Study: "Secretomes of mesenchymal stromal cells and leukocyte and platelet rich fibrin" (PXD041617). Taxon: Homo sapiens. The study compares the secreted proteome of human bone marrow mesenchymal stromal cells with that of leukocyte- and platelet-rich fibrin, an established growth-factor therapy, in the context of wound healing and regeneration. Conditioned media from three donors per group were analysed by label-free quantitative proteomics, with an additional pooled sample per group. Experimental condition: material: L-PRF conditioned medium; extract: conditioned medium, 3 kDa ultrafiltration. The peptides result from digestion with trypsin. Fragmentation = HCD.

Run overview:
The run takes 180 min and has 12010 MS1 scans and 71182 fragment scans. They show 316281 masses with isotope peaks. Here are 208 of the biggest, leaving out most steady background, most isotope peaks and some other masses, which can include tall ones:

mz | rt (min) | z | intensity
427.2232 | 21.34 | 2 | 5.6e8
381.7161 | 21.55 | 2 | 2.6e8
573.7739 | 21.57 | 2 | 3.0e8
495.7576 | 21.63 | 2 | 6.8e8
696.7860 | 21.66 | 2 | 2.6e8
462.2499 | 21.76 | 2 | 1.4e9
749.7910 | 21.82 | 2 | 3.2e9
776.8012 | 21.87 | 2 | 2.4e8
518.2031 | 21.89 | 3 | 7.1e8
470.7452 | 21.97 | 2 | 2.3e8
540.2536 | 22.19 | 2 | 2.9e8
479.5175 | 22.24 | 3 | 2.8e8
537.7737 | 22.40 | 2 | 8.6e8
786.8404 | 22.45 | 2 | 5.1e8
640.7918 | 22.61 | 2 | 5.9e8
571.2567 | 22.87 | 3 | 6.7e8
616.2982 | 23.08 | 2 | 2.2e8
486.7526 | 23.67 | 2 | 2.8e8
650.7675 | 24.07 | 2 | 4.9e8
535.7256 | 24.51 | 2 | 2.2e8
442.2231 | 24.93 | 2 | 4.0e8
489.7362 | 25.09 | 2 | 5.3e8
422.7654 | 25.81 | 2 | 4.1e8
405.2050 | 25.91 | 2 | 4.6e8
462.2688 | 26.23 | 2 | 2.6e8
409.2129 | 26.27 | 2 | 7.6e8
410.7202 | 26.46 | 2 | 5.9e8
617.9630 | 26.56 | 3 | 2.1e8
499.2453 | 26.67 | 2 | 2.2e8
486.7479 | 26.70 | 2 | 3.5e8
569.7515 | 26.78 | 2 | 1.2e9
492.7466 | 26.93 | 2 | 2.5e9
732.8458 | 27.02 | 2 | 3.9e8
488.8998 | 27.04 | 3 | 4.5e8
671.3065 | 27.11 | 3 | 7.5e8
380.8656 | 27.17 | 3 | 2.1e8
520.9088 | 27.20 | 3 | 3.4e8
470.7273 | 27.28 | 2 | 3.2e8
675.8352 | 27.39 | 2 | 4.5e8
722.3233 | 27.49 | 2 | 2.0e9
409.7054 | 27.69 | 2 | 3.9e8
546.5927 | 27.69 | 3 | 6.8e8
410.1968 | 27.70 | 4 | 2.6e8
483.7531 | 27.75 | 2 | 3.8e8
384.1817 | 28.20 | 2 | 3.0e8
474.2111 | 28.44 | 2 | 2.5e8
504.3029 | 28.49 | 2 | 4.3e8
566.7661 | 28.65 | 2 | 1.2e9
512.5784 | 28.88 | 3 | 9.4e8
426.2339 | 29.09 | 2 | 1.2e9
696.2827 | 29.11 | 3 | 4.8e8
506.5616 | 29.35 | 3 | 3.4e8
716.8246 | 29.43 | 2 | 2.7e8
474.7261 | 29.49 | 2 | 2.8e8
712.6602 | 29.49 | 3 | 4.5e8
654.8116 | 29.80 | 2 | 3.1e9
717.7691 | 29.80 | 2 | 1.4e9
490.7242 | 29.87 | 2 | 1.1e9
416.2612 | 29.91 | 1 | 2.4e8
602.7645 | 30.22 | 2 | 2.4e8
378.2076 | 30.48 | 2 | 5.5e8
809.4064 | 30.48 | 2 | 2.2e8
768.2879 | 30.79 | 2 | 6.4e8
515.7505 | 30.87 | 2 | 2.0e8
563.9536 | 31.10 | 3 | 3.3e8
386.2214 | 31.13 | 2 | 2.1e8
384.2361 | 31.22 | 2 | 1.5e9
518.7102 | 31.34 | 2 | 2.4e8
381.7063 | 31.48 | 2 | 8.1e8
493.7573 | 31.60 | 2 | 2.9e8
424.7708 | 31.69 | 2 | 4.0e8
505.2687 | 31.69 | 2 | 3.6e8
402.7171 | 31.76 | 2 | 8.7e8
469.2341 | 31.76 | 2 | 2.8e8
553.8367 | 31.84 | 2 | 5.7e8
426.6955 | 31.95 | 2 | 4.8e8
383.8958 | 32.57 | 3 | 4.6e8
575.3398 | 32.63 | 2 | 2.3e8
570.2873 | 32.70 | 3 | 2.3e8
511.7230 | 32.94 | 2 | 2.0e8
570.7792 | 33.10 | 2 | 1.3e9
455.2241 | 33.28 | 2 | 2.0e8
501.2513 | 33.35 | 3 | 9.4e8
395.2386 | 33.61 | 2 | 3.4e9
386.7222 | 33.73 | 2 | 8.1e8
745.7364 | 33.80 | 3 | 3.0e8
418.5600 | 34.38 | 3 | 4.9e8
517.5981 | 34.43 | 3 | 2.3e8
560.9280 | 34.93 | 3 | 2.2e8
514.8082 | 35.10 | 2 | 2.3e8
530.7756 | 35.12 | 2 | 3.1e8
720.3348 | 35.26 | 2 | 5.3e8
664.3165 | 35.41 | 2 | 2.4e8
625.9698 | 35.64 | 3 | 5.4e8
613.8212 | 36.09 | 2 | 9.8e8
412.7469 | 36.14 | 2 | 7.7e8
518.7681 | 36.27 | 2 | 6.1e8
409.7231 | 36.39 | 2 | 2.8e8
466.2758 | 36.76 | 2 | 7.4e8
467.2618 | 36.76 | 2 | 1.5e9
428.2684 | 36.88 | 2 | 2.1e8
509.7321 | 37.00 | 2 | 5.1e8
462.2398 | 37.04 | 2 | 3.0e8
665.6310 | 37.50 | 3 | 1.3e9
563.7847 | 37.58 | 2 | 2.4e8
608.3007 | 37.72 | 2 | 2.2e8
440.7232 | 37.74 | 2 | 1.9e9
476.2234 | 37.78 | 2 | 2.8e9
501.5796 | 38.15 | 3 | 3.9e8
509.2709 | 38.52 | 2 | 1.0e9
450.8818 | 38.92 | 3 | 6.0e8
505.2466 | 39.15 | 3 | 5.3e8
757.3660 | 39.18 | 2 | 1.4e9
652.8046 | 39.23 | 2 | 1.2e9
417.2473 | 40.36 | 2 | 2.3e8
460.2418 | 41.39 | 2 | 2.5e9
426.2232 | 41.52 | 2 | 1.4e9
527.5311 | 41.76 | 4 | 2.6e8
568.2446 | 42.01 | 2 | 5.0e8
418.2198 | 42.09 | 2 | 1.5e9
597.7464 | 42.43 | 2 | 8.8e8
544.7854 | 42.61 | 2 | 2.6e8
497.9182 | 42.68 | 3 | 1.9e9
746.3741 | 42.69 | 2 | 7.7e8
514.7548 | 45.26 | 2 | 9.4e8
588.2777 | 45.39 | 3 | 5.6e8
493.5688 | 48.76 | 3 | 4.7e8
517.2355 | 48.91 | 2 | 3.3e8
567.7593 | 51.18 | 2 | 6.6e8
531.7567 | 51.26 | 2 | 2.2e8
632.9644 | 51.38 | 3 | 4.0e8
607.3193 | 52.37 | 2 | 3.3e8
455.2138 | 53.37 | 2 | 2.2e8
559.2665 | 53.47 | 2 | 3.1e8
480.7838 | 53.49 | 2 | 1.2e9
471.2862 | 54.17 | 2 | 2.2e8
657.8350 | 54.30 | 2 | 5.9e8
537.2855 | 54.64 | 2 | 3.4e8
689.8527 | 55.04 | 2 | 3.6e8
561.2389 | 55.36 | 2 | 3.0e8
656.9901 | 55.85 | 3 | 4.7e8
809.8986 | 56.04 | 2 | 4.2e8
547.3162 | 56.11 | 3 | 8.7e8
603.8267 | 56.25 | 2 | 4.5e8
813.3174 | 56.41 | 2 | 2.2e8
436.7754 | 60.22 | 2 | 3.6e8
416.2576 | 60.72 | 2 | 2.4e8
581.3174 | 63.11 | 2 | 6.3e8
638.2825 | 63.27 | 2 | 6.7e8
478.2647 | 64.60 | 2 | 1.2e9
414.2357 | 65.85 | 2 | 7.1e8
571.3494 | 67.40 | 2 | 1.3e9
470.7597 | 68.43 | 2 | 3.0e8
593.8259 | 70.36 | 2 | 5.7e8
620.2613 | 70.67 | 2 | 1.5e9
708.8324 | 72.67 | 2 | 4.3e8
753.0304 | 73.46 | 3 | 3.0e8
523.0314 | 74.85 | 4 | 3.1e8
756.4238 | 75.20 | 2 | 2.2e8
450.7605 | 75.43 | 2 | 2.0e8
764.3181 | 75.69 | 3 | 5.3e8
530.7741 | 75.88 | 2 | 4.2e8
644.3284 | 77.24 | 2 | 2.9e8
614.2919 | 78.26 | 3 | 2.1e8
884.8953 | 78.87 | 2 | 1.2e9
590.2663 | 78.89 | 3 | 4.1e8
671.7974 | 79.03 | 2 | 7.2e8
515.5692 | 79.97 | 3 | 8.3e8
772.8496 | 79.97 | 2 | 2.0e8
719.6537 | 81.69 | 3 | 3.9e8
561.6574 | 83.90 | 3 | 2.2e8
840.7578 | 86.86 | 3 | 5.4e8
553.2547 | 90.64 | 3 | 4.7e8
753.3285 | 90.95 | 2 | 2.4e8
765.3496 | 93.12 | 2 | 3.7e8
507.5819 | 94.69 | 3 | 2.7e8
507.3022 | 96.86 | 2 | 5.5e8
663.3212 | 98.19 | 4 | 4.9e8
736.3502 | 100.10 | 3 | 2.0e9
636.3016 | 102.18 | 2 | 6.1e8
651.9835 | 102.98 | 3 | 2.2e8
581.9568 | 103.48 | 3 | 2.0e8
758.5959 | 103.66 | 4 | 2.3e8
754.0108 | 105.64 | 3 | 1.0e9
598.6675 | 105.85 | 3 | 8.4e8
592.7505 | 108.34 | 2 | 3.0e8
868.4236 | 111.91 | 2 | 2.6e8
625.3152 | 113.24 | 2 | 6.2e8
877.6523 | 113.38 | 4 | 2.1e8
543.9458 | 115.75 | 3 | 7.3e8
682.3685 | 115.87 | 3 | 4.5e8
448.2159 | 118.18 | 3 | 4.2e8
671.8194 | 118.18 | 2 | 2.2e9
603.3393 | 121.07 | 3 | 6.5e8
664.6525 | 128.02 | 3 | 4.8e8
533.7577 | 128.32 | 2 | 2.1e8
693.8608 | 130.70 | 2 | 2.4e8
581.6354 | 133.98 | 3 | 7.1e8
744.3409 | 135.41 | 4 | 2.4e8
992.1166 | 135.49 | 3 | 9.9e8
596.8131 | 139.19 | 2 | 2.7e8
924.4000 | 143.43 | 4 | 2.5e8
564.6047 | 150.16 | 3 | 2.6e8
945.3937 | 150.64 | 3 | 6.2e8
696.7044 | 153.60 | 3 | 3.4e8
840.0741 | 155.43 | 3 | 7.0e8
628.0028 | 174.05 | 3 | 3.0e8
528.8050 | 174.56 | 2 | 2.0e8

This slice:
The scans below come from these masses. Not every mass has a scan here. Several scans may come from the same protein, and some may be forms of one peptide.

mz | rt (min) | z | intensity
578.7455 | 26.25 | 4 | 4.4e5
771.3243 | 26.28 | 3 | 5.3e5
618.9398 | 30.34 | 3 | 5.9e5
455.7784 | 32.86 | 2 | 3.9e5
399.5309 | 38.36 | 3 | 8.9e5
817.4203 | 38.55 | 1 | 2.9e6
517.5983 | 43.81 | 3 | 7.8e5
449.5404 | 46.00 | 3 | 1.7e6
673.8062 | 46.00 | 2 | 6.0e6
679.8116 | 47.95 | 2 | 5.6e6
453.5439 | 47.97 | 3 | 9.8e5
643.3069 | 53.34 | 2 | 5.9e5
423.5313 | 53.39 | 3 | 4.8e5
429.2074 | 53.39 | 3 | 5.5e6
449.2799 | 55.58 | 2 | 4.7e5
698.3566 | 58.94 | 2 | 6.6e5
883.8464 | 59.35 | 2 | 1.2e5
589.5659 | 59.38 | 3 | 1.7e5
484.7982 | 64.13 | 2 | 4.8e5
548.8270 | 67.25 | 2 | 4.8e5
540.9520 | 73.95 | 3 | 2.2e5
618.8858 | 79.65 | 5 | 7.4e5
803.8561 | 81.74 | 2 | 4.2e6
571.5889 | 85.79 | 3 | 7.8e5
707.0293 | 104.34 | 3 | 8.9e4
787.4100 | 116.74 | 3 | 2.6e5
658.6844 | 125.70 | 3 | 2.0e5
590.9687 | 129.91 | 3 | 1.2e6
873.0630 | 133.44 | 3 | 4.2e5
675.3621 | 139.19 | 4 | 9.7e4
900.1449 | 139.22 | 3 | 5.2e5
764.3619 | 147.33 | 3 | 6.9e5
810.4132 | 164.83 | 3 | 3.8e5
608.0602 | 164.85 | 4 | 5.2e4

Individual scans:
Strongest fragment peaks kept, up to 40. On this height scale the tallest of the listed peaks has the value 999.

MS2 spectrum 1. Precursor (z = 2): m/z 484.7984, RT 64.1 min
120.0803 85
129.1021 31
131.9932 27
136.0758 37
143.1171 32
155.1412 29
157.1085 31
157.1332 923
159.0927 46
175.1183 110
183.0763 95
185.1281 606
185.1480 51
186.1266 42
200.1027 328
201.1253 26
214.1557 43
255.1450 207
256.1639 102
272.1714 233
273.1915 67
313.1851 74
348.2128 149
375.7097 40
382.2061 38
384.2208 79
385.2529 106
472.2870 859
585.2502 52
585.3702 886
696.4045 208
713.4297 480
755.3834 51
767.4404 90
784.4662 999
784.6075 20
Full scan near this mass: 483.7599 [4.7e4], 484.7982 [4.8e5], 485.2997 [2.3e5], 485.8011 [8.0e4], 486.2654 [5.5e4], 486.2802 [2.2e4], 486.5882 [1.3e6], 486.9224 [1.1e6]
Peak annotations:
mz,ion
175.1183,y1
272.1714,y2
385.2529,y3
472.2870,y4
585.3702,y5
713.4297,y6
784.4662,y7
185.1281,b2
256.1639,b3
384.2208,b4
157.1085,y1-H2O
255.1450,y2-NH3
696.4045,y6-NH3
348.2128,y6-H2O++
767.4404,y7-NH3
157.1332,a2
200.1027,int. AQ
313.1851,int. LAQ
Possible peptides: {"ALAQISLPR": "high, 99%"}
Protein: Myeloperoxidase (MPO, P05164)

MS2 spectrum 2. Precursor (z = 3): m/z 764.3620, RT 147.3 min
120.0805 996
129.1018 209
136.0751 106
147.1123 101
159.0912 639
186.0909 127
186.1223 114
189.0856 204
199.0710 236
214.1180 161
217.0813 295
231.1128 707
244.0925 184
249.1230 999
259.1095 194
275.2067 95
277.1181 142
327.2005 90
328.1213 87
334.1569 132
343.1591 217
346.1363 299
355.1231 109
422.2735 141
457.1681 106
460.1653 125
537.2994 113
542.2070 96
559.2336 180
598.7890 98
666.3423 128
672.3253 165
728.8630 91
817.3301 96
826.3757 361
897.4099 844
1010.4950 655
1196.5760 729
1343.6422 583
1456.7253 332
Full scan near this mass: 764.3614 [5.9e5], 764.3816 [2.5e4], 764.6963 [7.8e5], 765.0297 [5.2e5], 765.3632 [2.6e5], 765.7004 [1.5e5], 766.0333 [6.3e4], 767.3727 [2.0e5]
Peak annotations:
mz,ion
147.1123,y1
275.2067,y2
422.2735,y3
537.2994,y4
666.3423,y5
826.3757,y6
897.4099,y7
1010.4950,y8
1196.5760,y9
598.7890,y9++
1343.6422,y10
672.3253,y10++
1456.7253,y11
728.8630,y11++
277.1181,b2
129.1018,y1-H2O
259.1095,b2-H2O
346.1363,b3-H2O
817.3301,b7-H2O
249.1230,a2
186.1223,int. NV-CO
189.0856,int. SE-CO
199.0710,int. SE-H2O
214.1180,int. NV
217.0813,int. SE
244.0925,int. EN
327.2005,int. NVL
343.1591,int. ENV
460.1653,int. SEEN
120.0805,Imm-F
159.0912,Imm-W
Possible peptides: {"EFSEENVLFWLAC[+57.0215]EDFKK": "high, 99%"}
Protein: Regulator of G-protein signaling 10 (RGS10, O43665)

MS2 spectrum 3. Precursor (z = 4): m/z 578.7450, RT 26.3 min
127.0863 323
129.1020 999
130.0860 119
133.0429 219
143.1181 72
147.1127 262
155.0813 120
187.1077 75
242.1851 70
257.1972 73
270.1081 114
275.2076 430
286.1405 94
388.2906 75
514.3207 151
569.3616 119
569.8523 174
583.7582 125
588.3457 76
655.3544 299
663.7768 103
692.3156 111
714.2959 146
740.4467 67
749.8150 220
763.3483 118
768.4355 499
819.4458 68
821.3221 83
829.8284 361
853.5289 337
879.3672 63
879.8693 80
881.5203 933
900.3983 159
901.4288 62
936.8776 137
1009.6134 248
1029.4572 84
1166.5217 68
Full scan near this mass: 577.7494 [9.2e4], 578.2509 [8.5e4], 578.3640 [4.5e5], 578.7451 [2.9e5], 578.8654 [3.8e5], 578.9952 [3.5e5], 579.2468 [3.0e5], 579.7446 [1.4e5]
Peak annotations:
mz,ion
692.3156,y5
763.3483,y6
900.3983,y7
1029.4572,y8
1166.5217,y9
583.7582,y9++
663.7768,y10++
714.2959,y11++
749.8150,y12++
829.8284,y13++
879.3672,y14++
936.8776,y15++
155.0813,b2
270.1081,b3
821.3221,y13-NH3++
127.0863,a2
286.1405,int. DGL
133.0429,Imm-C(cam)
879.8693,y14++ isotope
Possible peptides: {"GPDGLDVC[+57.0215]ATC[+57.0215]HEHATC[+57.0215]QQR": "high, 99%"}
Protein: Sushi domain-containing protein 1 (SUSD1, Q6UWL2)

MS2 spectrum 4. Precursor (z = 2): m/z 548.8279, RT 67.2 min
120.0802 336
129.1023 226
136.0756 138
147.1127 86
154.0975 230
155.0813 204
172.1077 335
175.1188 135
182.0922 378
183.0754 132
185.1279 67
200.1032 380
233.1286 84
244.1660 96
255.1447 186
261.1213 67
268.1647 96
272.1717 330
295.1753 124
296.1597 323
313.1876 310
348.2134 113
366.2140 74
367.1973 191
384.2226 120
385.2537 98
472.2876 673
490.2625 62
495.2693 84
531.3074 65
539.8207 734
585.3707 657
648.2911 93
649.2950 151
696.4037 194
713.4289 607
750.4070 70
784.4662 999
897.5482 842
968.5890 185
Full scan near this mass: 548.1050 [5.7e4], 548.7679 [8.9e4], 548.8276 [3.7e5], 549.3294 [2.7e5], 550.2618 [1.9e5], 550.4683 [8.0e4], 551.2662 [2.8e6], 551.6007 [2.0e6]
Against scan 1, this peptide measures about 128.06 Da heavier. Shared peaks include that scan's y1, y2, y3, y4, y5, y6 and y7. Moved by the same mass: that scan's b2 to 313.1876 (b3 here), b3 to 384.2226 (b4 here).
Peak annotations:
mz,ion
175.1188,y1
272.1717,y2
385.2537,y3
472.2876,y4
585.3707,y5
713.4289,y6
784.4662,y7
897.5482,y8
968.5890,y9
200.1032,b2
313.1876,b3
384.2226,b4
255.1447,y2-NH3
696.4037,y6-NH3
348.2134,y6-H2O++
182.0922,b2-H2O
183.0754,b2-NH3
295.1753,b3-H2O
296.1597,b3-NH3
366.2140,b4-H2O
367.1973,b4-NH3
172.1077,a2
539.8207,p-H2O++
185.1279,int. AL
Possible peptides: {"QALAQISLPR": "high, 99%"}
Protein: Myeloperoxidase (MPO, P05164)

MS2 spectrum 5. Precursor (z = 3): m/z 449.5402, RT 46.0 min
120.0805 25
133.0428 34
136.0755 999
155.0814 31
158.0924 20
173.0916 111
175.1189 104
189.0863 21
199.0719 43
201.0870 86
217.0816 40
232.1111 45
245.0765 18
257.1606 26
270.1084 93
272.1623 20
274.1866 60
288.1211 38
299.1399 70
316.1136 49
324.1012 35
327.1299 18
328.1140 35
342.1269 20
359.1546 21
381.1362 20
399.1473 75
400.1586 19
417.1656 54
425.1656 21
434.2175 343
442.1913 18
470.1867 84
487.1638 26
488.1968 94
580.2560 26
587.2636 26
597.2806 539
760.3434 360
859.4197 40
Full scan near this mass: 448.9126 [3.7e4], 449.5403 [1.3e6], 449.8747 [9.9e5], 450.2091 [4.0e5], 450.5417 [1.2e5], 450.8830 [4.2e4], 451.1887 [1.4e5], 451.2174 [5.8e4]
Peak annotations:
mz,ion
175.1189,y1
274.1866,y2
434.2175,y3
597.2806,y4
299.1399,y4++
760.3434,y5
859.4197,y6
201.0870,b2
316.1136,b3
417.1656,b4
488.1968,b5
587.2636,b6
158.0924,y1-NH3
257.1606,y2-NH3
580.2560,y4-NH3
399.1473,b4-H2O
470.1867,b5-H2O
173.0916,a2
288.1211,a3
189.0863,int. DT-CO
199.0719,int. DT-H2O
217.0816,int. DT
245.0765,int. ED
272.1623,int. TAV
324.1012,int. YC[+57.0215]
487.1638,int. YYC[+57.0215]
133.0428,Imm-C(cam)
136.0755,Imm-Y
Possible peptides: {"AEDTAVYYC[+57.0215]VR": "high, 99%"}
Protein: Probable non-functional immunoglobulin heavy variable 3-35 (IGHV3-35, A0A0C4DH35)

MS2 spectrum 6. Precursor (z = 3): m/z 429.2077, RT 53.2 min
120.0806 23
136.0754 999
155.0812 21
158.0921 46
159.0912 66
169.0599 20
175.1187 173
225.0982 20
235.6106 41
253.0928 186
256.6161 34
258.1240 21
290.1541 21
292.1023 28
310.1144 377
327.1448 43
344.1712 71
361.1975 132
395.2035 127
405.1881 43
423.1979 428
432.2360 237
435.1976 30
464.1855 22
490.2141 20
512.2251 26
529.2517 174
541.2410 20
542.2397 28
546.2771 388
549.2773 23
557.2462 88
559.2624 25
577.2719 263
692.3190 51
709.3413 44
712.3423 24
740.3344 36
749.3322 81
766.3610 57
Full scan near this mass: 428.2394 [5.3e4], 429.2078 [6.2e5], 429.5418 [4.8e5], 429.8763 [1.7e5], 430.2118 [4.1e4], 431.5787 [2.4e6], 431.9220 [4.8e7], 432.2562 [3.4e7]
Peak annotations:
mz,ion
175.1187,y1
361.1975,y2
432.2360,y3
546.2771,y4
709.3413,y5
766.3610,y6
253.0928,b2
310.1144,b3
423.1979,b4
577.2719,b6
740.3344,b7
158.0921,y1-NH3
344.1712,y2-NH3
529.2517,y4-NH3
692.3190,y5-NH3
749.3322,y6-NH3
292.1023,b3-H2O
405.1881,b4-H2O
559.2624,b6-H2O
225.0982,a2
395.2035,a4
549.2773,a6
712.3423,a7
155.0812,int. PG
258.1240,int. AW
136.0754,Imm-Y
159.0912,Imm-W
Possible peptides: {"DHGLPGYNAWR": "high, 99%"}
Protein: Myeloperoxidase (MPO, P05164) (or a close relative)

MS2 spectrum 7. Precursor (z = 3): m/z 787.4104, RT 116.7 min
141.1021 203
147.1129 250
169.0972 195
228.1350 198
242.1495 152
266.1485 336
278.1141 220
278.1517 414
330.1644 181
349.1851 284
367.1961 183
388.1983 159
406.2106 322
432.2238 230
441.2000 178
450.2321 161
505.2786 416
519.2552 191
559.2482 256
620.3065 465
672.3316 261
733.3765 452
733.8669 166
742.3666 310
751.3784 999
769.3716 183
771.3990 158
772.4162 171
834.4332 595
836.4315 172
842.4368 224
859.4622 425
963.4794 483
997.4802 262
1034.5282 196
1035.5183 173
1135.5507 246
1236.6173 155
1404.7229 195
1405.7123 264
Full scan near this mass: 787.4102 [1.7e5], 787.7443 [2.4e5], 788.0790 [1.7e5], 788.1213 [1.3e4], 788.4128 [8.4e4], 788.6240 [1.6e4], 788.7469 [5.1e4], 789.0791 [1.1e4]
Peak annotations:
mz,ion
147.1129,y1
278.1517,y2
406.2106,y3
505.2786,y4
620.3065,y5
367.1961,y6++
834.4332,y7
963.4794,y8
1034.5282,y9
1135.5507,y10
1236.6173,y11
1404.7229,y13
751.3784,y14++
836.4315,y16++
242.1495,b3
519.2552,b5
859.4622,b9
388.1983,y3-H2O
742.3666,y14-H2O++
559.2482,b6-NH3
672.3316,b7-NH3
771.3990,b8-NH3
842.4368,b9-NH3
141.1021,int. AP-CO
169.0972,int. AP
228.1350,int. IN
266.1485,int. APP
278.1141,int. NY
330.1644,int. TLD
Possible peptides: {"AGINYGLVAPPATTAETLDVQMK": "high, 99%"}
Protein: Bactericidal permeability-increasing protein (BPI, P17213)

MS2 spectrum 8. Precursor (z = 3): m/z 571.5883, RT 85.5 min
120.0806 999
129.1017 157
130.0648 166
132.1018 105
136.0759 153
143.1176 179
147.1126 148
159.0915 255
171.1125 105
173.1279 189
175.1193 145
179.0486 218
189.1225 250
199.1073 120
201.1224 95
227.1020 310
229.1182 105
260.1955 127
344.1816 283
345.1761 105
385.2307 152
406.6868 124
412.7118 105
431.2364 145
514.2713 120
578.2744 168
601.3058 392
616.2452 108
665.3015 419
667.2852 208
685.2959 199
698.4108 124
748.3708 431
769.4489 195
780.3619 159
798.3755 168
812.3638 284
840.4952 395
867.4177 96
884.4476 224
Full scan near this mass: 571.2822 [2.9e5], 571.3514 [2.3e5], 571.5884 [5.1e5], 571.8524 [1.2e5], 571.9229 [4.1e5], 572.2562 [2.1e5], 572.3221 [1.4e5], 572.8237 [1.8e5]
Peak annotations:
mz,ion
175.1193,y1
431.2364,y3
578.2744,y4
665.3015,y5
812.3638,y6
406.6868,y6++
616.2452,b4
514.2713,y4-CH4SO
601.3058,y5-CH4SO
748.3708,y6-CH4SO
345.1761,a2
120.0806,Imm-F
159.0915,Imm-W
Possible peptides: {"WWENEGVFSM[+15.9949]QQR": "high, 99%"}
Protein: Myeloperoxidase (MPO, P05164)

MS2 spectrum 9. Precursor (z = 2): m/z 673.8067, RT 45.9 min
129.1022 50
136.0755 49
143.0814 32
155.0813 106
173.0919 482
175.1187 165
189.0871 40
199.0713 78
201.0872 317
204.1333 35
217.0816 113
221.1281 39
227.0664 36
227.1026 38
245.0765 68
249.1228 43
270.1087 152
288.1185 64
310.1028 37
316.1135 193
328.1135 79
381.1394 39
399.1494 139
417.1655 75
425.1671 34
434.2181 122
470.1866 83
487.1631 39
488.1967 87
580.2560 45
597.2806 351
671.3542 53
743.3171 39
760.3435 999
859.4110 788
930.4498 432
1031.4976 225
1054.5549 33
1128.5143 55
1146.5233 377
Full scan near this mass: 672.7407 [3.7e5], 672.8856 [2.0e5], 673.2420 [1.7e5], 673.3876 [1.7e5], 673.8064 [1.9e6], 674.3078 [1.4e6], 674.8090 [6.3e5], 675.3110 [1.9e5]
The same neutral mass as scan 5, at another charge and at about the same time. Shared peaks include scan 5's b3, b4, b5, y1, y3, y4, y5 and y6.
Peak annotations:
mz,ion
175.1187,y1
434.2181,y3
597.2806,y4
760.3435,y5
859.4110,y6
930.4498,y7
1031.4976,y8
1146.5233,y9
201.0872,b2
316.1135,b3
417.1655,b4
488.1967,b5
580.2560,y4-NH3
743.3171,y5-NH3
1128.5143,y9-H2O
399.1494,b4-H2O
470.1866,b5-H2O
173.0919,a2
288.1185,a3
189.0871,int. DT-CO
199.0713,int. DT-H2O
217.0816,int. DT
227.0664,int. ED-H2O
245.0765,int. ED
487.1631,int. YYC[+57.0215]
136.0755,Imm-Y
Possible peptides: {"AEDTAVYYC[+57.0215]VR": "high, 99%"}
Protein: Probable non-functional immunoglobulin heavy variable 3-35 (IGHV3-35, A0A0C4DH35)

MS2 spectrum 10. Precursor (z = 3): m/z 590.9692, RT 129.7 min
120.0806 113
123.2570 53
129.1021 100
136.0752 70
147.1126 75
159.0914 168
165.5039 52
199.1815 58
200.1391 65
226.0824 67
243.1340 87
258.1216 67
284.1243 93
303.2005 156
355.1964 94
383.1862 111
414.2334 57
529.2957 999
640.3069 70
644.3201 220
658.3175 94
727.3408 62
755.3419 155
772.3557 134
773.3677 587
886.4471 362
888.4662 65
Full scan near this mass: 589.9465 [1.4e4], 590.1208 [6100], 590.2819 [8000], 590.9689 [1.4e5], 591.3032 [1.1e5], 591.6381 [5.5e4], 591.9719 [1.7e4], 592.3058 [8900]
Peak annotations:
mz,ion
147.1126,y1
303.2005,y3
529.2957,y5
644.3201,y6
773.3677,y7
886.4471,y8
258.1216,b2
658.3175,b6
772.3557,b7
129.1021,y1-H2O
414.2334,y4-H2O
640.3069,b6-H2O
755.3419,b7-NH3
243.1340,int. LE
284.1243,int. PEG
159.0914,Imm-W
Possible peptides: {"WAASLENLLEDPEGVK": "high, 99%"}
Protein: Regulator of G-protein signaling 10 (RGS10, O43665)

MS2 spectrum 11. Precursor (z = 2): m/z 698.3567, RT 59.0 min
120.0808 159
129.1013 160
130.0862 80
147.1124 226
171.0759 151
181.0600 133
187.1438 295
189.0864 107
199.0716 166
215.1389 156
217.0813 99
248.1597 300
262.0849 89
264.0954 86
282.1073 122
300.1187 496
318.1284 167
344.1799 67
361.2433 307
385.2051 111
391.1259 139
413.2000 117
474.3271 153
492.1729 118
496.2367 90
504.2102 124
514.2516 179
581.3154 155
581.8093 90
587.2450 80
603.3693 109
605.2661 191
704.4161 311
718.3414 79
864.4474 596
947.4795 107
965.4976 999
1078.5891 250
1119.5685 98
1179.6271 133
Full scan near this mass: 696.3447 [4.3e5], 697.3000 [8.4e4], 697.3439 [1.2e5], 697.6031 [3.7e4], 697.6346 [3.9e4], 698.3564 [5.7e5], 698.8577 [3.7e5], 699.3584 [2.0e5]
Peak annotations:
mz,ion
147.1124,y1
248.1597,y2
361.2433,y3
474.3271,y4
603.3693,y5
704.4161,y6
864.4474,y7
965.4976,y8
1179.6271,y10
217.0813,b2
318.1284,b3
129.1013,y1-H2O
130.0862,y1-NH3
947.4795,y8-H2O
581.3154,y10-H2O++
199.0716,b2-H2O
300.1187,b3-H2O
413.2000,b4-H2O
514.2516,b5-H2O
189.0864,a2
187.1438,int. TL-CO
215.1389,int. TL
262.0849,int. TC[+57.0215]
344.1799,int. TEI
391.1259,int. C[+57.0215]TE
492.1729,int. TC[+57.0215]TE
504.2102,int. C[+57.0215]TEI
Possible peptides: {"ESTLTC[+57.0215]TEILTK": "high, 99%"}
Protein: Sushi domain-containing protein 1 (SUSD1, Q6UWL2)

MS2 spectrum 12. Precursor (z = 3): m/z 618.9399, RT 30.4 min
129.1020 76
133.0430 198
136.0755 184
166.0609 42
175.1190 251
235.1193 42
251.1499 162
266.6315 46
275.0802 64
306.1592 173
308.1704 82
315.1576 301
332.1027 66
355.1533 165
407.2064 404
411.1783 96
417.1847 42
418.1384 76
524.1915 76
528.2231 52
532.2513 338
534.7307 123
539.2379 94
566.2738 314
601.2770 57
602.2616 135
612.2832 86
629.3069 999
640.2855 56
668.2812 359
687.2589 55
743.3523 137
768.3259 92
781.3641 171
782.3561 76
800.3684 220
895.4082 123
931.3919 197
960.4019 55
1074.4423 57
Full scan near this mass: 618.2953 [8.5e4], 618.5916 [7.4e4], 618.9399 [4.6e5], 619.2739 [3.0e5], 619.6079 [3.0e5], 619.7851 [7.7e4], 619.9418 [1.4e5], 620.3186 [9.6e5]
Peak annotations:
mz,ion
175.1190,y1
306.1592,y2
532.2513,y4
266.6315,y4++
629.3069,y5
315.1576,y5++
743.3523,y6
800.3684,y7
960.4019,y8
1074.4423,y9
251.1499,b2
411.1783,b3
539.2379,b4
668.2812,b5
781.3641,b6
895.4082,b7
528.2231,b8++
612.2832,y5-NH3
782.3561,y7-H2O
640.2855,a5
275.0802,int. NC[+57.0215]
332.1027,int. NC[+57.0215]G
418.1384,int. C[+57.0215]QE
133.0430,Imm-C(cam)
Possible peptides: {"LHC[+57.0215]QEINC[+57.0215]GNPPEMR": "high, 99%"}
Protein: Sushi domain-containing protein 1 (SUSD1, Q6UWL2)

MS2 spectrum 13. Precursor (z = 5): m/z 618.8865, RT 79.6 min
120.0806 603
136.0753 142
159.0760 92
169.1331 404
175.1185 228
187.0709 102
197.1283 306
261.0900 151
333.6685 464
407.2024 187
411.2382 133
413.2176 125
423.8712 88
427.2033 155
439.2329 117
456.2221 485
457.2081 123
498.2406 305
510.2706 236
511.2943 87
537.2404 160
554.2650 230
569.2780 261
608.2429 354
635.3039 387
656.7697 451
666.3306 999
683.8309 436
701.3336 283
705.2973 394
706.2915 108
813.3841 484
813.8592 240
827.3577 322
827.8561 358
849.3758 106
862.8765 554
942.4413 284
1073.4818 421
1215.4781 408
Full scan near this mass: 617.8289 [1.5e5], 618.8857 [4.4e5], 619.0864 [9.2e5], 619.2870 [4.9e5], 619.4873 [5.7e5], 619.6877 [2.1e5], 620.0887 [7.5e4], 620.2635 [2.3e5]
Peak annotations:
mz,ion
175.1185,y1
427.2033,y3
498.2406,y4
569.2780,y5
666.3306,y6
333.6685,y6++
407.2024,y7++
942.4413,y8
1073.4818,y9
537.2404,y9++
635.3039,y11++
423.8712,y11+++
683.8309,y12++
456.2221,y12+++
187.0709,b2
1215.4781,b10
608.2429,b10++
656.7697,b11++
705.2973,b12++
827.3577,b14++
862.8765,b15++
159.0760,a2
169.1331,int. PV-CO
197.1283,int. PV
261.0900,int. ME
413.2176,int. PPFA
439.2329,int. PPPF
457.2081,int. PVME
510.2706,int. PPPFA
554.2650,int. PPVME
701.3336,int. PPVMEF
120.0806,Imm-F
136.0753,Imm-Y
827.8561,b14++ isotope
Possible peptides: {"GEFYSENHHNPPPFAPPVMEFPAAHDR": "high, 99%"}
Protein: Bactericidal permeability-increasing protein (BPI, P17213)

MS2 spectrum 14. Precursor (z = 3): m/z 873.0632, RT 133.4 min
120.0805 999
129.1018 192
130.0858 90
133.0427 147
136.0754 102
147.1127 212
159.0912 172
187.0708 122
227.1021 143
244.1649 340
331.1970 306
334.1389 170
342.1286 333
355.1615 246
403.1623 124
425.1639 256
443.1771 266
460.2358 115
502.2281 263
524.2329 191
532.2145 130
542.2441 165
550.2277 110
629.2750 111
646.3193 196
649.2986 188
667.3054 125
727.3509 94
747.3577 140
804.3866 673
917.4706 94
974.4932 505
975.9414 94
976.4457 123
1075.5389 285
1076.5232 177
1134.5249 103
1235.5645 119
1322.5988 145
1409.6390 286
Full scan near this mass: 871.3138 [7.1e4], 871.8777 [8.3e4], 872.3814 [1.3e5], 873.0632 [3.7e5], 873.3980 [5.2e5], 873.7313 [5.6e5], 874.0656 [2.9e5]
Peak annotations:
mz,ion
147.1127,y1
244.1649,y2
331.1970,y3
460.2358,y4
646.3193,y5
747.3577,y6
804.3866,y7
917.4706,y8
974.4932,y9
1075.5389,y10
1235.5645,y11
1322.5988,y12
1409.6390,y13
975.9414,y18++
187.0708,b2
334.1389,b3
667.3054,b6
129.1018,y1-H2O
130.0858,y1-NH3
550.2277,b5-H2O
649.2986,b6-H2O
227.1021,int. PE
342.1286,int. PED
403.1623,int. WES
443.1771,int. PEDT
542.2441,int. PEDTV
629.2750,int. PEDTVS
120.0805,Imm-F
133.0427,Imm-C(cam)
159.0912,Imm-W
976.4457,y18++ isotope
Possible peptides: {"EGFFSVPEDTVSSC[+57.0215]TGLGTWESPK": "high, 99%"}
Protein: Sushi domain-containing protein 1 (SUSD1, Q6UWL2)

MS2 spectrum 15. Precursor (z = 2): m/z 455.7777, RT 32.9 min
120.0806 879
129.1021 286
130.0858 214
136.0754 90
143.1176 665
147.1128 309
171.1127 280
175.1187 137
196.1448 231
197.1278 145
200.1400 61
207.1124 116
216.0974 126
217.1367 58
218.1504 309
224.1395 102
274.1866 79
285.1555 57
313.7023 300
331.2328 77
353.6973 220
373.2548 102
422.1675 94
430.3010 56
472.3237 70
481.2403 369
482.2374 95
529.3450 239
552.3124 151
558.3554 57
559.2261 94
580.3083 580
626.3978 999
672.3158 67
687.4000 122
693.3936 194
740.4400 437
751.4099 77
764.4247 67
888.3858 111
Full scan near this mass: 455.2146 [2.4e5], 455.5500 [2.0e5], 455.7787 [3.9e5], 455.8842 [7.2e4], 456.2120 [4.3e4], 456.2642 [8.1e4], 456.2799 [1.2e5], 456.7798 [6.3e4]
Peak annotations:
mz,ion
175.1187,y1
274.1866,y2
373.2548,y3
472.3237,y4
529.3450,y5
626.3978,y6
313.7023,y6++
740.4400,y7
171.1127,b2
285.1555,b3
143.1176,a2
Possible peptides: {"AVNPGVVVR": "high, 99%"}
Protein: Bactericidal permeability-increasing protein (BPI, P17213)

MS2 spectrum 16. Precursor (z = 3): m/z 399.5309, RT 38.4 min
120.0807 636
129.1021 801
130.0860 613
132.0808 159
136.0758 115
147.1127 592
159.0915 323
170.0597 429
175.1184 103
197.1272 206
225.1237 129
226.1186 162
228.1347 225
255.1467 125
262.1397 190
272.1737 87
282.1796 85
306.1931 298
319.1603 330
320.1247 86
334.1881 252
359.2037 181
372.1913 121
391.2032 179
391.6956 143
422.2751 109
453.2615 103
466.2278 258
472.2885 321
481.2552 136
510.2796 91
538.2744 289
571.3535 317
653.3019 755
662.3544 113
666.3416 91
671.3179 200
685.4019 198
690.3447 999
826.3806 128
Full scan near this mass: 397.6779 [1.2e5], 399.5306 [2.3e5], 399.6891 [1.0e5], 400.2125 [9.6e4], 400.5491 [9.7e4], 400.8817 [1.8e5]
Peak annotations:
mz,ion
147.1127,y1
422.2751,y3
666.3416,y5
826.3806,y6
129.1021,y1-H2O
130.0860,y1-NH3
272.1737,a2
120.0807,Imm-F
159.0915,Imm-W
Possible peptides: {"WLAC[+57.0215]EDFKK": "low, 50%", "WIAC[+57.0215]EDFKK": "low, 50%"}
The sequence fits with Ile and with Leu.
Protein: Regulator of G-protein signaling 10 (RGS10, O43665) (or a close relative)

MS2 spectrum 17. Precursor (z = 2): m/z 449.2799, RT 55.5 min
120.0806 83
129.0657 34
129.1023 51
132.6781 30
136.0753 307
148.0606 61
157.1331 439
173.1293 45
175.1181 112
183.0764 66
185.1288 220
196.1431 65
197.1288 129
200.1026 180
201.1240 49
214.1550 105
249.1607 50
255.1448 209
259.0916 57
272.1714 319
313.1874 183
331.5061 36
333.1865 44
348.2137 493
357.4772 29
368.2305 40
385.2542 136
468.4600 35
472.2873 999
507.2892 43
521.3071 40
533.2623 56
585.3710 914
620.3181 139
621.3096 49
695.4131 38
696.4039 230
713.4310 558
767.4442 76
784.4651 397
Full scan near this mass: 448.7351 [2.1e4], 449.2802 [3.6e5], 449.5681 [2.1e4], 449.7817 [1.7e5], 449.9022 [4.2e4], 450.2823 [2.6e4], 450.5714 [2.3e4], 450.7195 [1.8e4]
Compared with scan 1, this peptide measures about 71.04 Da lighter. The peaks in common include that scan's y1, y2, y3, y4, y5, y6 and y7. Moved by the same mass: that scan's b3 to 185.1288 (b2 here), b4 to 313.1874 (b3 here).
Peak annotations:
mz,ion
175.1181,y1
272.1714,y2
385.2542,y3
472.2873,y4
585.3710,y5
713.4310,y6
784.4651,y7
185.1288,b2
313.1874,b3
255.1448,y2-NH3
368.2305,y3-NH3
695.4131,y6-H2O
696.4039,y6-NH3
348.2137,y6-H2O++
767.4442,y7-NH3
157.1331,a2
173.1293,int. IS-CO
200.1026,int. AQ
201.1240,int. IS
Possible peptides: {"LAQISLPR": "high, 99%"}
Protein: Myeloperoxidase (MPO, P05164)

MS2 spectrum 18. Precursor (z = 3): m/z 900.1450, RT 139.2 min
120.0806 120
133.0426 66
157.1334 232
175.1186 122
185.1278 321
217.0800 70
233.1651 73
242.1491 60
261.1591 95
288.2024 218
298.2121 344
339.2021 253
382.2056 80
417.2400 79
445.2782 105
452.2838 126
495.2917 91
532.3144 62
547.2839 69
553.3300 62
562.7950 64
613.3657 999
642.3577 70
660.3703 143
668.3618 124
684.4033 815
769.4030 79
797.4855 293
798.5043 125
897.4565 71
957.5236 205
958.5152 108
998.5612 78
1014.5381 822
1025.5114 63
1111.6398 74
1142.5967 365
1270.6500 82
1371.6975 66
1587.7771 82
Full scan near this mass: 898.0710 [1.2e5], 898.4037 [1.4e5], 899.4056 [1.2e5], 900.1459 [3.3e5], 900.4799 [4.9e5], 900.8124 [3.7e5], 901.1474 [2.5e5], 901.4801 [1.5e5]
Peak annotations:
mz,ion
175.1186,y1
288.2024,y2
417.2400,y3
613.3657,y5
684.4033,y6
797.4855,y7
957.5236,y8
1014.5381,y9
1142.5967,y10
1270.6500,y11
1371.6975,y12
1587.7771,y14
185.1278,b2
298.2121,b3
445.2782,b4
532.3144,b5
660.3703,b6
998.5612,b9
1111.6398,b10
562.7950,y10-H2O++
642.3577,b6-H2O
157.1334,a2
217.0800,int. TD
233.1651,int. LF-CO
242.1491,int. LQ
261.1591,int. LF
339.2021,int. QPL
452.2838,int. PLQI
553.3300,int. PLQIT
668.3618,int. PLQITD
120.0806,Imm-F
133.0426,Imm-C(cam)
Possible peptides: {"AILFSQPLQITDTQQGC[+57.0215]IAPVELR": "high, 99%"}
Protein: NHL repeat-containing protein 2 (NHLRC2, Q8NBF2)

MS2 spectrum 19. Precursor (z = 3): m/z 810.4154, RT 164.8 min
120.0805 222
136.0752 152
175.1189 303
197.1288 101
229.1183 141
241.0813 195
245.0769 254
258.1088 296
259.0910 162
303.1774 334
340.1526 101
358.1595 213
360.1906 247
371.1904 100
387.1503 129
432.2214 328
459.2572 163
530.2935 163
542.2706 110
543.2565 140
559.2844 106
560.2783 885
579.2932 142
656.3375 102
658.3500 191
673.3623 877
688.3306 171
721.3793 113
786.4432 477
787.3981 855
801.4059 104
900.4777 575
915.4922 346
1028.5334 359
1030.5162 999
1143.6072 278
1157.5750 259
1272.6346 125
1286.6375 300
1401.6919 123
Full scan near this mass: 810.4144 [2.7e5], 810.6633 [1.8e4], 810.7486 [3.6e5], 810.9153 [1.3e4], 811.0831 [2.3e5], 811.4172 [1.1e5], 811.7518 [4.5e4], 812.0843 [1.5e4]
Peak annotations:
mz,ion
175.1189,y1
303.1774,y2
432.2214,y3
560.2783,y4
673.3623,y5
786.4432,y6
915.4922,y7
1030.5162,y8
1143.6072,y9
1272.6346,y10
1401.6919,y11
197.1288,b2
360.1906,b3
459.2572,b4
530.2935,b5
658.3500,b6
787.3981,b7
900.4777,b8
1028.5334,b9
1157.5750,b10
1286.6375,b11
542.2706,y4-H2O
543.2565,y4-NH3
656.3375,y5-NH3
229.1183,int. ID
241.0813,int. EE-H2O
245.0769,int. DE
258.1088,int. QE
259.0910,int. EE
340.1526,int. EID-H2O
358.1595,int. EID
371.1904,int. QEI
387.1503,int. QEE
559.2844,int. PYVAQ
688.3306,int. PYVAQE
136.0752,Imm-Y
Possible peptides: {"VPYVAQEIQEEIDELLQEQR": "high, 98%"}
Protein: Amyloid beta precursor like protein 2 (APLP2, Q06481)

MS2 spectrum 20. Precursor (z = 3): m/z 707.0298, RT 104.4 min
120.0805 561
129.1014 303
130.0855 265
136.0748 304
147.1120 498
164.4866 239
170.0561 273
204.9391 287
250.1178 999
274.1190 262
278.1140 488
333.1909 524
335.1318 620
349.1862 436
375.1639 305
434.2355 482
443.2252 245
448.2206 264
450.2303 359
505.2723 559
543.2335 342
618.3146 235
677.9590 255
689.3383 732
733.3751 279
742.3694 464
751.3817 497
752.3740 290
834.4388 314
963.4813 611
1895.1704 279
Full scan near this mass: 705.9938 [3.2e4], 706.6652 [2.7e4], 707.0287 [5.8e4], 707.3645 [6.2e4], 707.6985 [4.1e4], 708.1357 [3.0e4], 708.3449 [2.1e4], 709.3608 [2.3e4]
Against scan 7, this peptide measures about 241.14 Da lighter. Shared peaks include scan 7's y1, y4, y7, y8 and y14++. Moved by the same mass: scan 7's b5 to 278.1140 (b2 here), b9 to 618.3146 (b6 here).
Peak annotations:
mz,ion
147.1120,y1
505.2723,y4
834.4388,y7
963.4813,y8
751.3817,y14++
278.1140,b2
335.1318,b3
448.2206,b4
618.3146,b6
129.1014,y1-H2O
130.0855,y1-NH3
742.3694,y14-H2O++
250.1178,a2
136.0748,Imm-Y
Possible peptides: {"NYGLVAPPATTAETLDVQMK": "fairly high, 90%"}
Protein: Bactericidal permeability-increasing protein (BPI, P17213)

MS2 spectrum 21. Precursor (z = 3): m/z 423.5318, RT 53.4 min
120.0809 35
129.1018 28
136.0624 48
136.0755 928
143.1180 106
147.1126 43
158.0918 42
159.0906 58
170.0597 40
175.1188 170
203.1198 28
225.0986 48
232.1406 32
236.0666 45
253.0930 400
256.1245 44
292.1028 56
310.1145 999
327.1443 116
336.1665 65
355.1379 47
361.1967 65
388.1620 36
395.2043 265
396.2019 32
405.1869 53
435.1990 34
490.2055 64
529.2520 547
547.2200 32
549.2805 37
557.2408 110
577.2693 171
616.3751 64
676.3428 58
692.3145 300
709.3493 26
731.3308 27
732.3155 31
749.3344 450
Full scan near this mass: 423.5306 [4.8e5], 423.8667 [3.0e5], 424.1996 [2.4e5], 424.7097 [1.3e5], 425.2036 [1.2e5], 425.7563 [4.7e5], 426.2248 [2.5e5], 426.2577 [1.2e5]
Against scan 6, the neutral mass is about 17.03 Da lighter. The peaks in common include scan 6's b2, b3, b6, y1 and y2. Shifted by that mass: that scan's y4 to 529.2520, y5 to 692.3145, y6 to 749.3344.
Peak annotations:
mz,ion
175.1188,y1
361.1967,y2
529.2520,y4
692.3145,y5
749.3344,y6
253.0930,b2
310.1145,b3
577.2693,b6
158.0918,y1-NH3
732.3155,y6-NH3
292.1028,b3-H2O
405.1869,b4-H2O
225.0986,a2
549.2805,a6
355.1379,int. N[-17.0265]AW
136.0755,Imm-Y
159.0906,Imm-W
Possible peptides: {"DHGLPGYN[-17.0265]AWR": "medium, 70%"}
Protein: Myeloperoxidase (MPO, P05164) (or a close relative), if the peptide is right

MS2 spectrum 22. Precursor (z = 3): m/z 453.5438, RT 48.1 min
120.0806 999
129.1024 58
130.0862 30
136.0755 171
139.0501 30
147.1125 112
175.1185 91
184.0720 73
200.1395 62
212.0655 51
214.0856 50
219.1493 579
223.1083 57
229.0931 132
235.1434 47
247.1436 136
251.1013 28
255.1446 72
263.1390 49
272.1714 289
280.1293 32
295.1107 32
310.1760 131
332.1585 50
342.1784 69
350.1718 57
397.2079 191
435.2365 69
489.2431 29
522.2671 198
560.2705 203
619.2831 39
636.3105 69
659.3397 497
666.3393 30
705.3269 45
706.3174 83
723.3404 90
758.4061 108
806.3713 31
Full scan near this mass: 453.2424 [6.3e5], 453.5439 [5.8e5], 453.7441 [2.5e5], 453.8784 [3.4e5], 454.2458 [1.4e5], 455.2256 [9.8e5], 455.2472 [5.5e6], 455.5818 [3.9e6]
Peak annotations:
mz,ion
175.1185,y1
272.1714,y2
435.2365,y3
522.2671,y4
636.3105,y5
723.3404,y6
229.0931,b2
342.1784,b3
489.2431,b4
255.1446,y2-NH3
619.2831,y5-NH3
705.3269,y6-H2O
706.3174,y6-NH3
212.0655,b2-NH3
223.1083,int. SY-CO
251.1013,int. SY
295.1107,int. FM[+15.9949]
120.0806,Imm-F
136.0755,Imm-Y
Possible peptides: {"NNIFM[+15.9949]SNSYPR": "high, 99%"}
Protein: Myeloperoxidase (MPO, P05164)

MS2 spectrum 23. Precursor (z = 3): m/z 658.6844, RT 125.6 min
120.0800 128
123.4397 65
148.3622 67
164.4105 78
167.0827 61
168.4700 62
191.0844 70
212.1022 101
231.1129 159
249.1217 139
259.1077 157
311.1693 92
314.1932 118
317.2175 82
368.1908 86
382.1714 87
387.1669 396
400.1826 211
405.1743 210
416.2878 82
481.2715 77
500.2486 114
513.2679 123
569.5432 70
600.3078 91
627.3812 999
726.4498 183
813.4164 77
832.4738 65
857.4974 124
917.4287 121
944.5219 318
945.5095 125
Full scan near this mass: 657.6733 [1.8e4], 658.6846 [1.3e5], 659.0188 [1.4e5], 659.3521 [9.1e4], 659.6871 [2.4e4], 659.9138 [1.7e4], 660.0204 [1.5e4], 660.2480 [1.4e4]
Peak annotations:
mz,ion
317.2175,y3
416.2878,y4
627.3812,y6
314.1932,y6++
726.4498,y7
857.4974,y8
944.5219,y9
405.1743,b3
917.4287,b8
259.1077,b2-H2O
387.1669,b3-H2O
500.2486,b4-H2O
249.1217,a2
212.1022,int. PN
311.1693,int. VPN
368.1908,int. PNVG
400.1826,int. PSSQ
513.2679,int. PSSQI
120.0800,Imm-F
Possible peptides: {"EFQLPSSQISMVPNVGLK": "fairly high, 90%"}
Protein: Bactericidal permeability-increasing protein (BPI, P17213)

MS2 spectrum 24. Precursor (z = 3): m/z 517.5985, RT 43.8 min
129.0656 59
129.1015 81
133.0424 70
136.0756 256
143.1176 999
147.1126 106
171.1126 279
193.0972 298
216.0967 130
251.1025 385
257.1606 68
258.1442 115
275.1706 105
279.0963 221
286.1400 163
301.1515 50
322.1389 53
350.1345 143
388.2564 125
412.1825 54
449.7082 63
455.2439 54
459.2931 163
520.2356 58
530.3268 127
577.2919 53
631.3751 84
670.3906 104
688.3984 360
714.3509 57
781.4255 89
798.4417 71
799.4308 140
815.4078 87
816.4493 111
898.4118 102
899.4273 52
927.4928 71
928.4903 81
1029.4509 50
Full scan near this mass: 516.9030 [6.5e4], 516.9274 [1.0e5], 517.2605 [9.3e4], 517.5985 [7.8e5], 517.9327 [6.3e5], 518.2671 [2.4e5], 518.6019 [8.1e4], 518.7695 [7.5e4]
Peak annotations:
mz,ion
147.1126,y1
275.1706,y2
388.2564,y3
459.2931,y4
530.3268,y5
631.3751,y6
688.3984,y7
816.4493,y8
171.1126,b2
286.1400,b3
520.2356,b5
129.1015,y1-H2O
257.1606,y2-H2O
670.3906,y7-H2O
798.4417,y8-H2O
799.4308,y8-NH3
927.4928,y9-NH3
143.1176,a2
258.1442,a3
216.0967,int. SQ
251.1025,int. DY-CO
279.0963,int. DY
301.1515,int. GTAA
322.1389,int. YAS
350.1345,int. DYA
136.0756,Imm-Y
928.4903,y9-NH3 isotope
Possible peptides: {"GLDYASQQGTAALQK": "high, 99%"}
Protein: Bactericidal permeability-increasing protein (BPI, P17213)

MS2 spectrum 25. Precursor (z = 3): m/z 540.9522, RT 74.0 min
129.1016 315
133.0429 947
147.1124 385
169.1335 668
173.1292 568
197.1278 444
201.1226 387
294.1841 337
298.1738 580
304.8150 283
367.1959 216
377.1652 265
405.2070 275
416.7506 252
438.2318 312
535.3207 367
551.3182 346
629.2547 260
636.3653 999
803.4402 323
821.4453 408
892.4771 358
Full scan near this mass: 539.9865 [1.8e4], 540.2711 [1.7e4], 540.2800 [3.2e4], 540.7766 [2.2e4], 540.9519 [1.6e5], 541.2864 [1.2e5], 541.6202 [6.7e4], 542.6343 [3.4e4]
Peak annotations:
mz,ion
147.1124,y1
294.1841,y2
535.3207,y4
636.3653,y5
821.4453,y7
892.4771,y8
201.1226,b2
298.1738,b3
129.1016,y1-H2O
405.2070,y3-NH3
803.4402,y7-H2O
438.2318,y8-NH3++
551.3182,b6-H2O
173.1292,a2
169.1335,int. PV-CO
197.1278,int. PV
133.0429,Imm-C(cam)
Possible peptides: {"LSPVTAC[+57.0215]AGQTLQFK": "high, 99%"}
Protein: NHL repeat-containing protein 2 (NHLRC2, Q8NBF2)

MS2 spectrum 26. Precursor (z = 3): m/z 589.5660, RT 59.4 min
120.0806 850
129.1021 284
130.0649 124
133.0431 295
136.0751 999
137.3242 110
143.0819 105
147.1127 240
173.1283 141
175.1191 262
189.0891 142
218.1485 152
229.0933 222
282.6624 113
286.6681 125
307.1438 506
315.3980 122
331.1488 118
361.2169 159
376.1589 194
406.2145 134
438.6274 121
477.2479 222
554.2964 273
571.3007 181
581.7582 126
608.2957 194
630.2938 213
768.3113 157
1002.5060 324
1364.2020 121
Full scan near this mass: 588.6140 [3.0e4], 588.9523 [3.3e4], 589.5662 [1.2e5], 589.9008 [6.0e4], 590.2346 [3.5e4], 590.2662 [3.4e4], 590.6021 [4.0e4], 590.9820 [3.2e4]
Peak annotations:
mz,ion
147.1127,y1
307.1438,y2
406.2145,y3
477.2479,y4
608.2957,y5
768.3113,y6
229.0933,b2
376.1589,b3
129.1021,y1-H2O
120.0806,Imm-F
133.0431,Imm-C(cam)
136.0751,Imm-Y
Possible peptides: {"NNFESEDYC[+57.0215]MAVC[+57.0215]K": "high, 99%"}
Protein: Amyloid beta precursor like protein 2 (APLP2, Q06481)

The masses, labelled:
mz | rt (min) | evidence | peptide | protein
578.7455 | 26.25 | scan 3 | GPDGLDVC[+57.0215]ATC[+57.0215]HEHATC[+57.0215]QQR | SUSD1
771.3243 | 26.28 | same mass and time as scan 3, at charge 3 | GPDGLDVC[+57.0215]ATC[+57.0215]HEHATC[+57.0215]QQR | SUSD1
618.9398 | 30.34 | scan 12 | LHC[+57.0215]QEINC[+57.0215]GNPPEMR | SUSD1
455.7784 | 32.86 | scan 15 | AVNPGVVVR | BPI
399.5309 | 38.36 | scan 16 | WLAC[+57.0215]EDFKK (I or L uncertain) | RGS10 (or a close relative)
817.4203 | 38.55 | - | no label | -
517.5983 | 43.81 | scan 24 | GLDYASQQGTAALQK | BPI
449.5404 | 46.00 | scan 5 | AEDTAVYYC[+57.0215]VR | IGHV3-35
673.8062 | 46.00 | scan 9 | AEDTAVYYC[+57.0215]VR | IGHV3-35
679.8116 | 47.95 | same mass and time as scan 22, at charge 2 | NNIFM[+15.9949]SNSYPR | MPO
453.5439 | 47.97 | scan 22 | NNIFM[+15.9949]SNSYPR | MPO
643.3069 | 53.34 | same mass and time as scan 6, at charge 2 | DHGLPGYNAWR | MPO (or a close relative)
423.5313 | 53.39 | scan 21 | DHGLPGYN[-17.0265]AWR (uncertain) | MPO (or a close relative), if the peptide is right
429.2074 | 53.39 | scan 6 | DHGLPGYNAWR | MPO (or a close relative)
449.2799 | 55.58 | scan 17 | LAQISLPR | MPO
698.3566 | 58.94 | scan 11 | ESTLTC[+57.0215]TEILTK | SUSD1
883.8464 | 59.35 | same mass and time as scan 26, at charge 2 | NNFESEDYC[+57.0215]MAVC[+57.0215]K | APLP2
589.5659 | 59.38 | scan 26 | NNFESEDYC[+57.0215]MAVC[+57.0215]K | APLP2
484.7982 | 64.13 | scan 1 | ALAQISLPR | MPO
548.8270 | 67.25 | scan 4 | QALAQISLPR | MPO
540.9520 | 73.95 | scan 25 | LSPVTAC[+57.0215]AGQTLQFK | NHLRC2
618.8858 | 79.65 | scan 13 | GEFYSENHHNPPPFAPPVMEFPAAHDR | BPI
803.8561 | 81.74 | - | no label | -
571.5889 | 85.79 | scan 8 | WWENEGVFSM[+15.9949]QQR | MPO
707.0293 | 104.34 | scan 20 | NYGLVAPPATTAETLDVQMK | BPI
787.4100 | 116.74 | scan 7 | AGINYGLVAPPATTAETLDVQMK | BPI
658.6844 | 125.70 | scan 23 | EFQLPSSQISMVPNVGLK | BPI
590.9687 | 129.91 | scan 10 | WAASLENLLEDPEGVK | RGS10
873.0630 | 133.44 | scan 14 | EGFFSVPEDTVSSC[+57.0215]TGLGTWESPK | SUSD1
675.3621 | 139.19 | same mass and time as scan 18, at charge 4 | AILFSQPLQITDTQQGC[+57.0215]IAPVELR | NHLRC2
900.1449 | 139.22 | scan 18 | AILFSQPLQITDTQQGC[+57.0215]IAPVELR | NHLRC2
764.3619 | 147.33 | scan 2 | EFSEENVLFWLAC[+57.0215]EDFKK | RGS10
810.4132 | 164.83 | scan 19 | VPYVAQEIQEEIDELLQEQR | APLP2
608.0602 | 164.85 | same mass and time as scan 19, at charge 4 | VPYVAQEIQEEIDELLQEQR | APLP2

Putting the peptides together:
- Scans 1, 4, 6, 8, 17 and 22: 6 peptides of Myeloperoxidase (MPO, P05164). These scans cover residues 593-603, 679-701 and 715-725 of its 745 residues. 1 of the peptides could also come from a close relative. Scan 21 may belong here too.
- Scans 2, 10 and 16: 3 peptides of Regulator of G-protein signaling 10 (RGS10, O43665). These scans cover residues 38-53 and 62-79 of its 181 residues. 1 of the peptides could also come from a close relative.
- Scans 3, 11, 12 and 14: 4 peptides of Sushi domain-containing protein 1 (SUSD1, Q6UWL2). These scans cover residues 32-51, 208-246 and 289-300 of its 747 residues.
- Scans 7, 13, 15, 20, 23 and 24: 6 peptides of Bactericidal permeability-increasing protein (BPI, P17213). These scans cover residues 31-39, 44-58, 91-108 and 234-283 of its 487 residues.
- Scans 18 and 25: 2 peptides of NHL repeat-containing protein 2 (NHLRC2, Q8NBF2). These scans cover residues 603-617 and 700-723 of its 726 residues.
- Scans 19 and 26: 2 peptides of Amyloid beta precursor like protein 2 (APLP2, Q06481). These scans cover residues 348-361 and 550-569 of its 763 residues.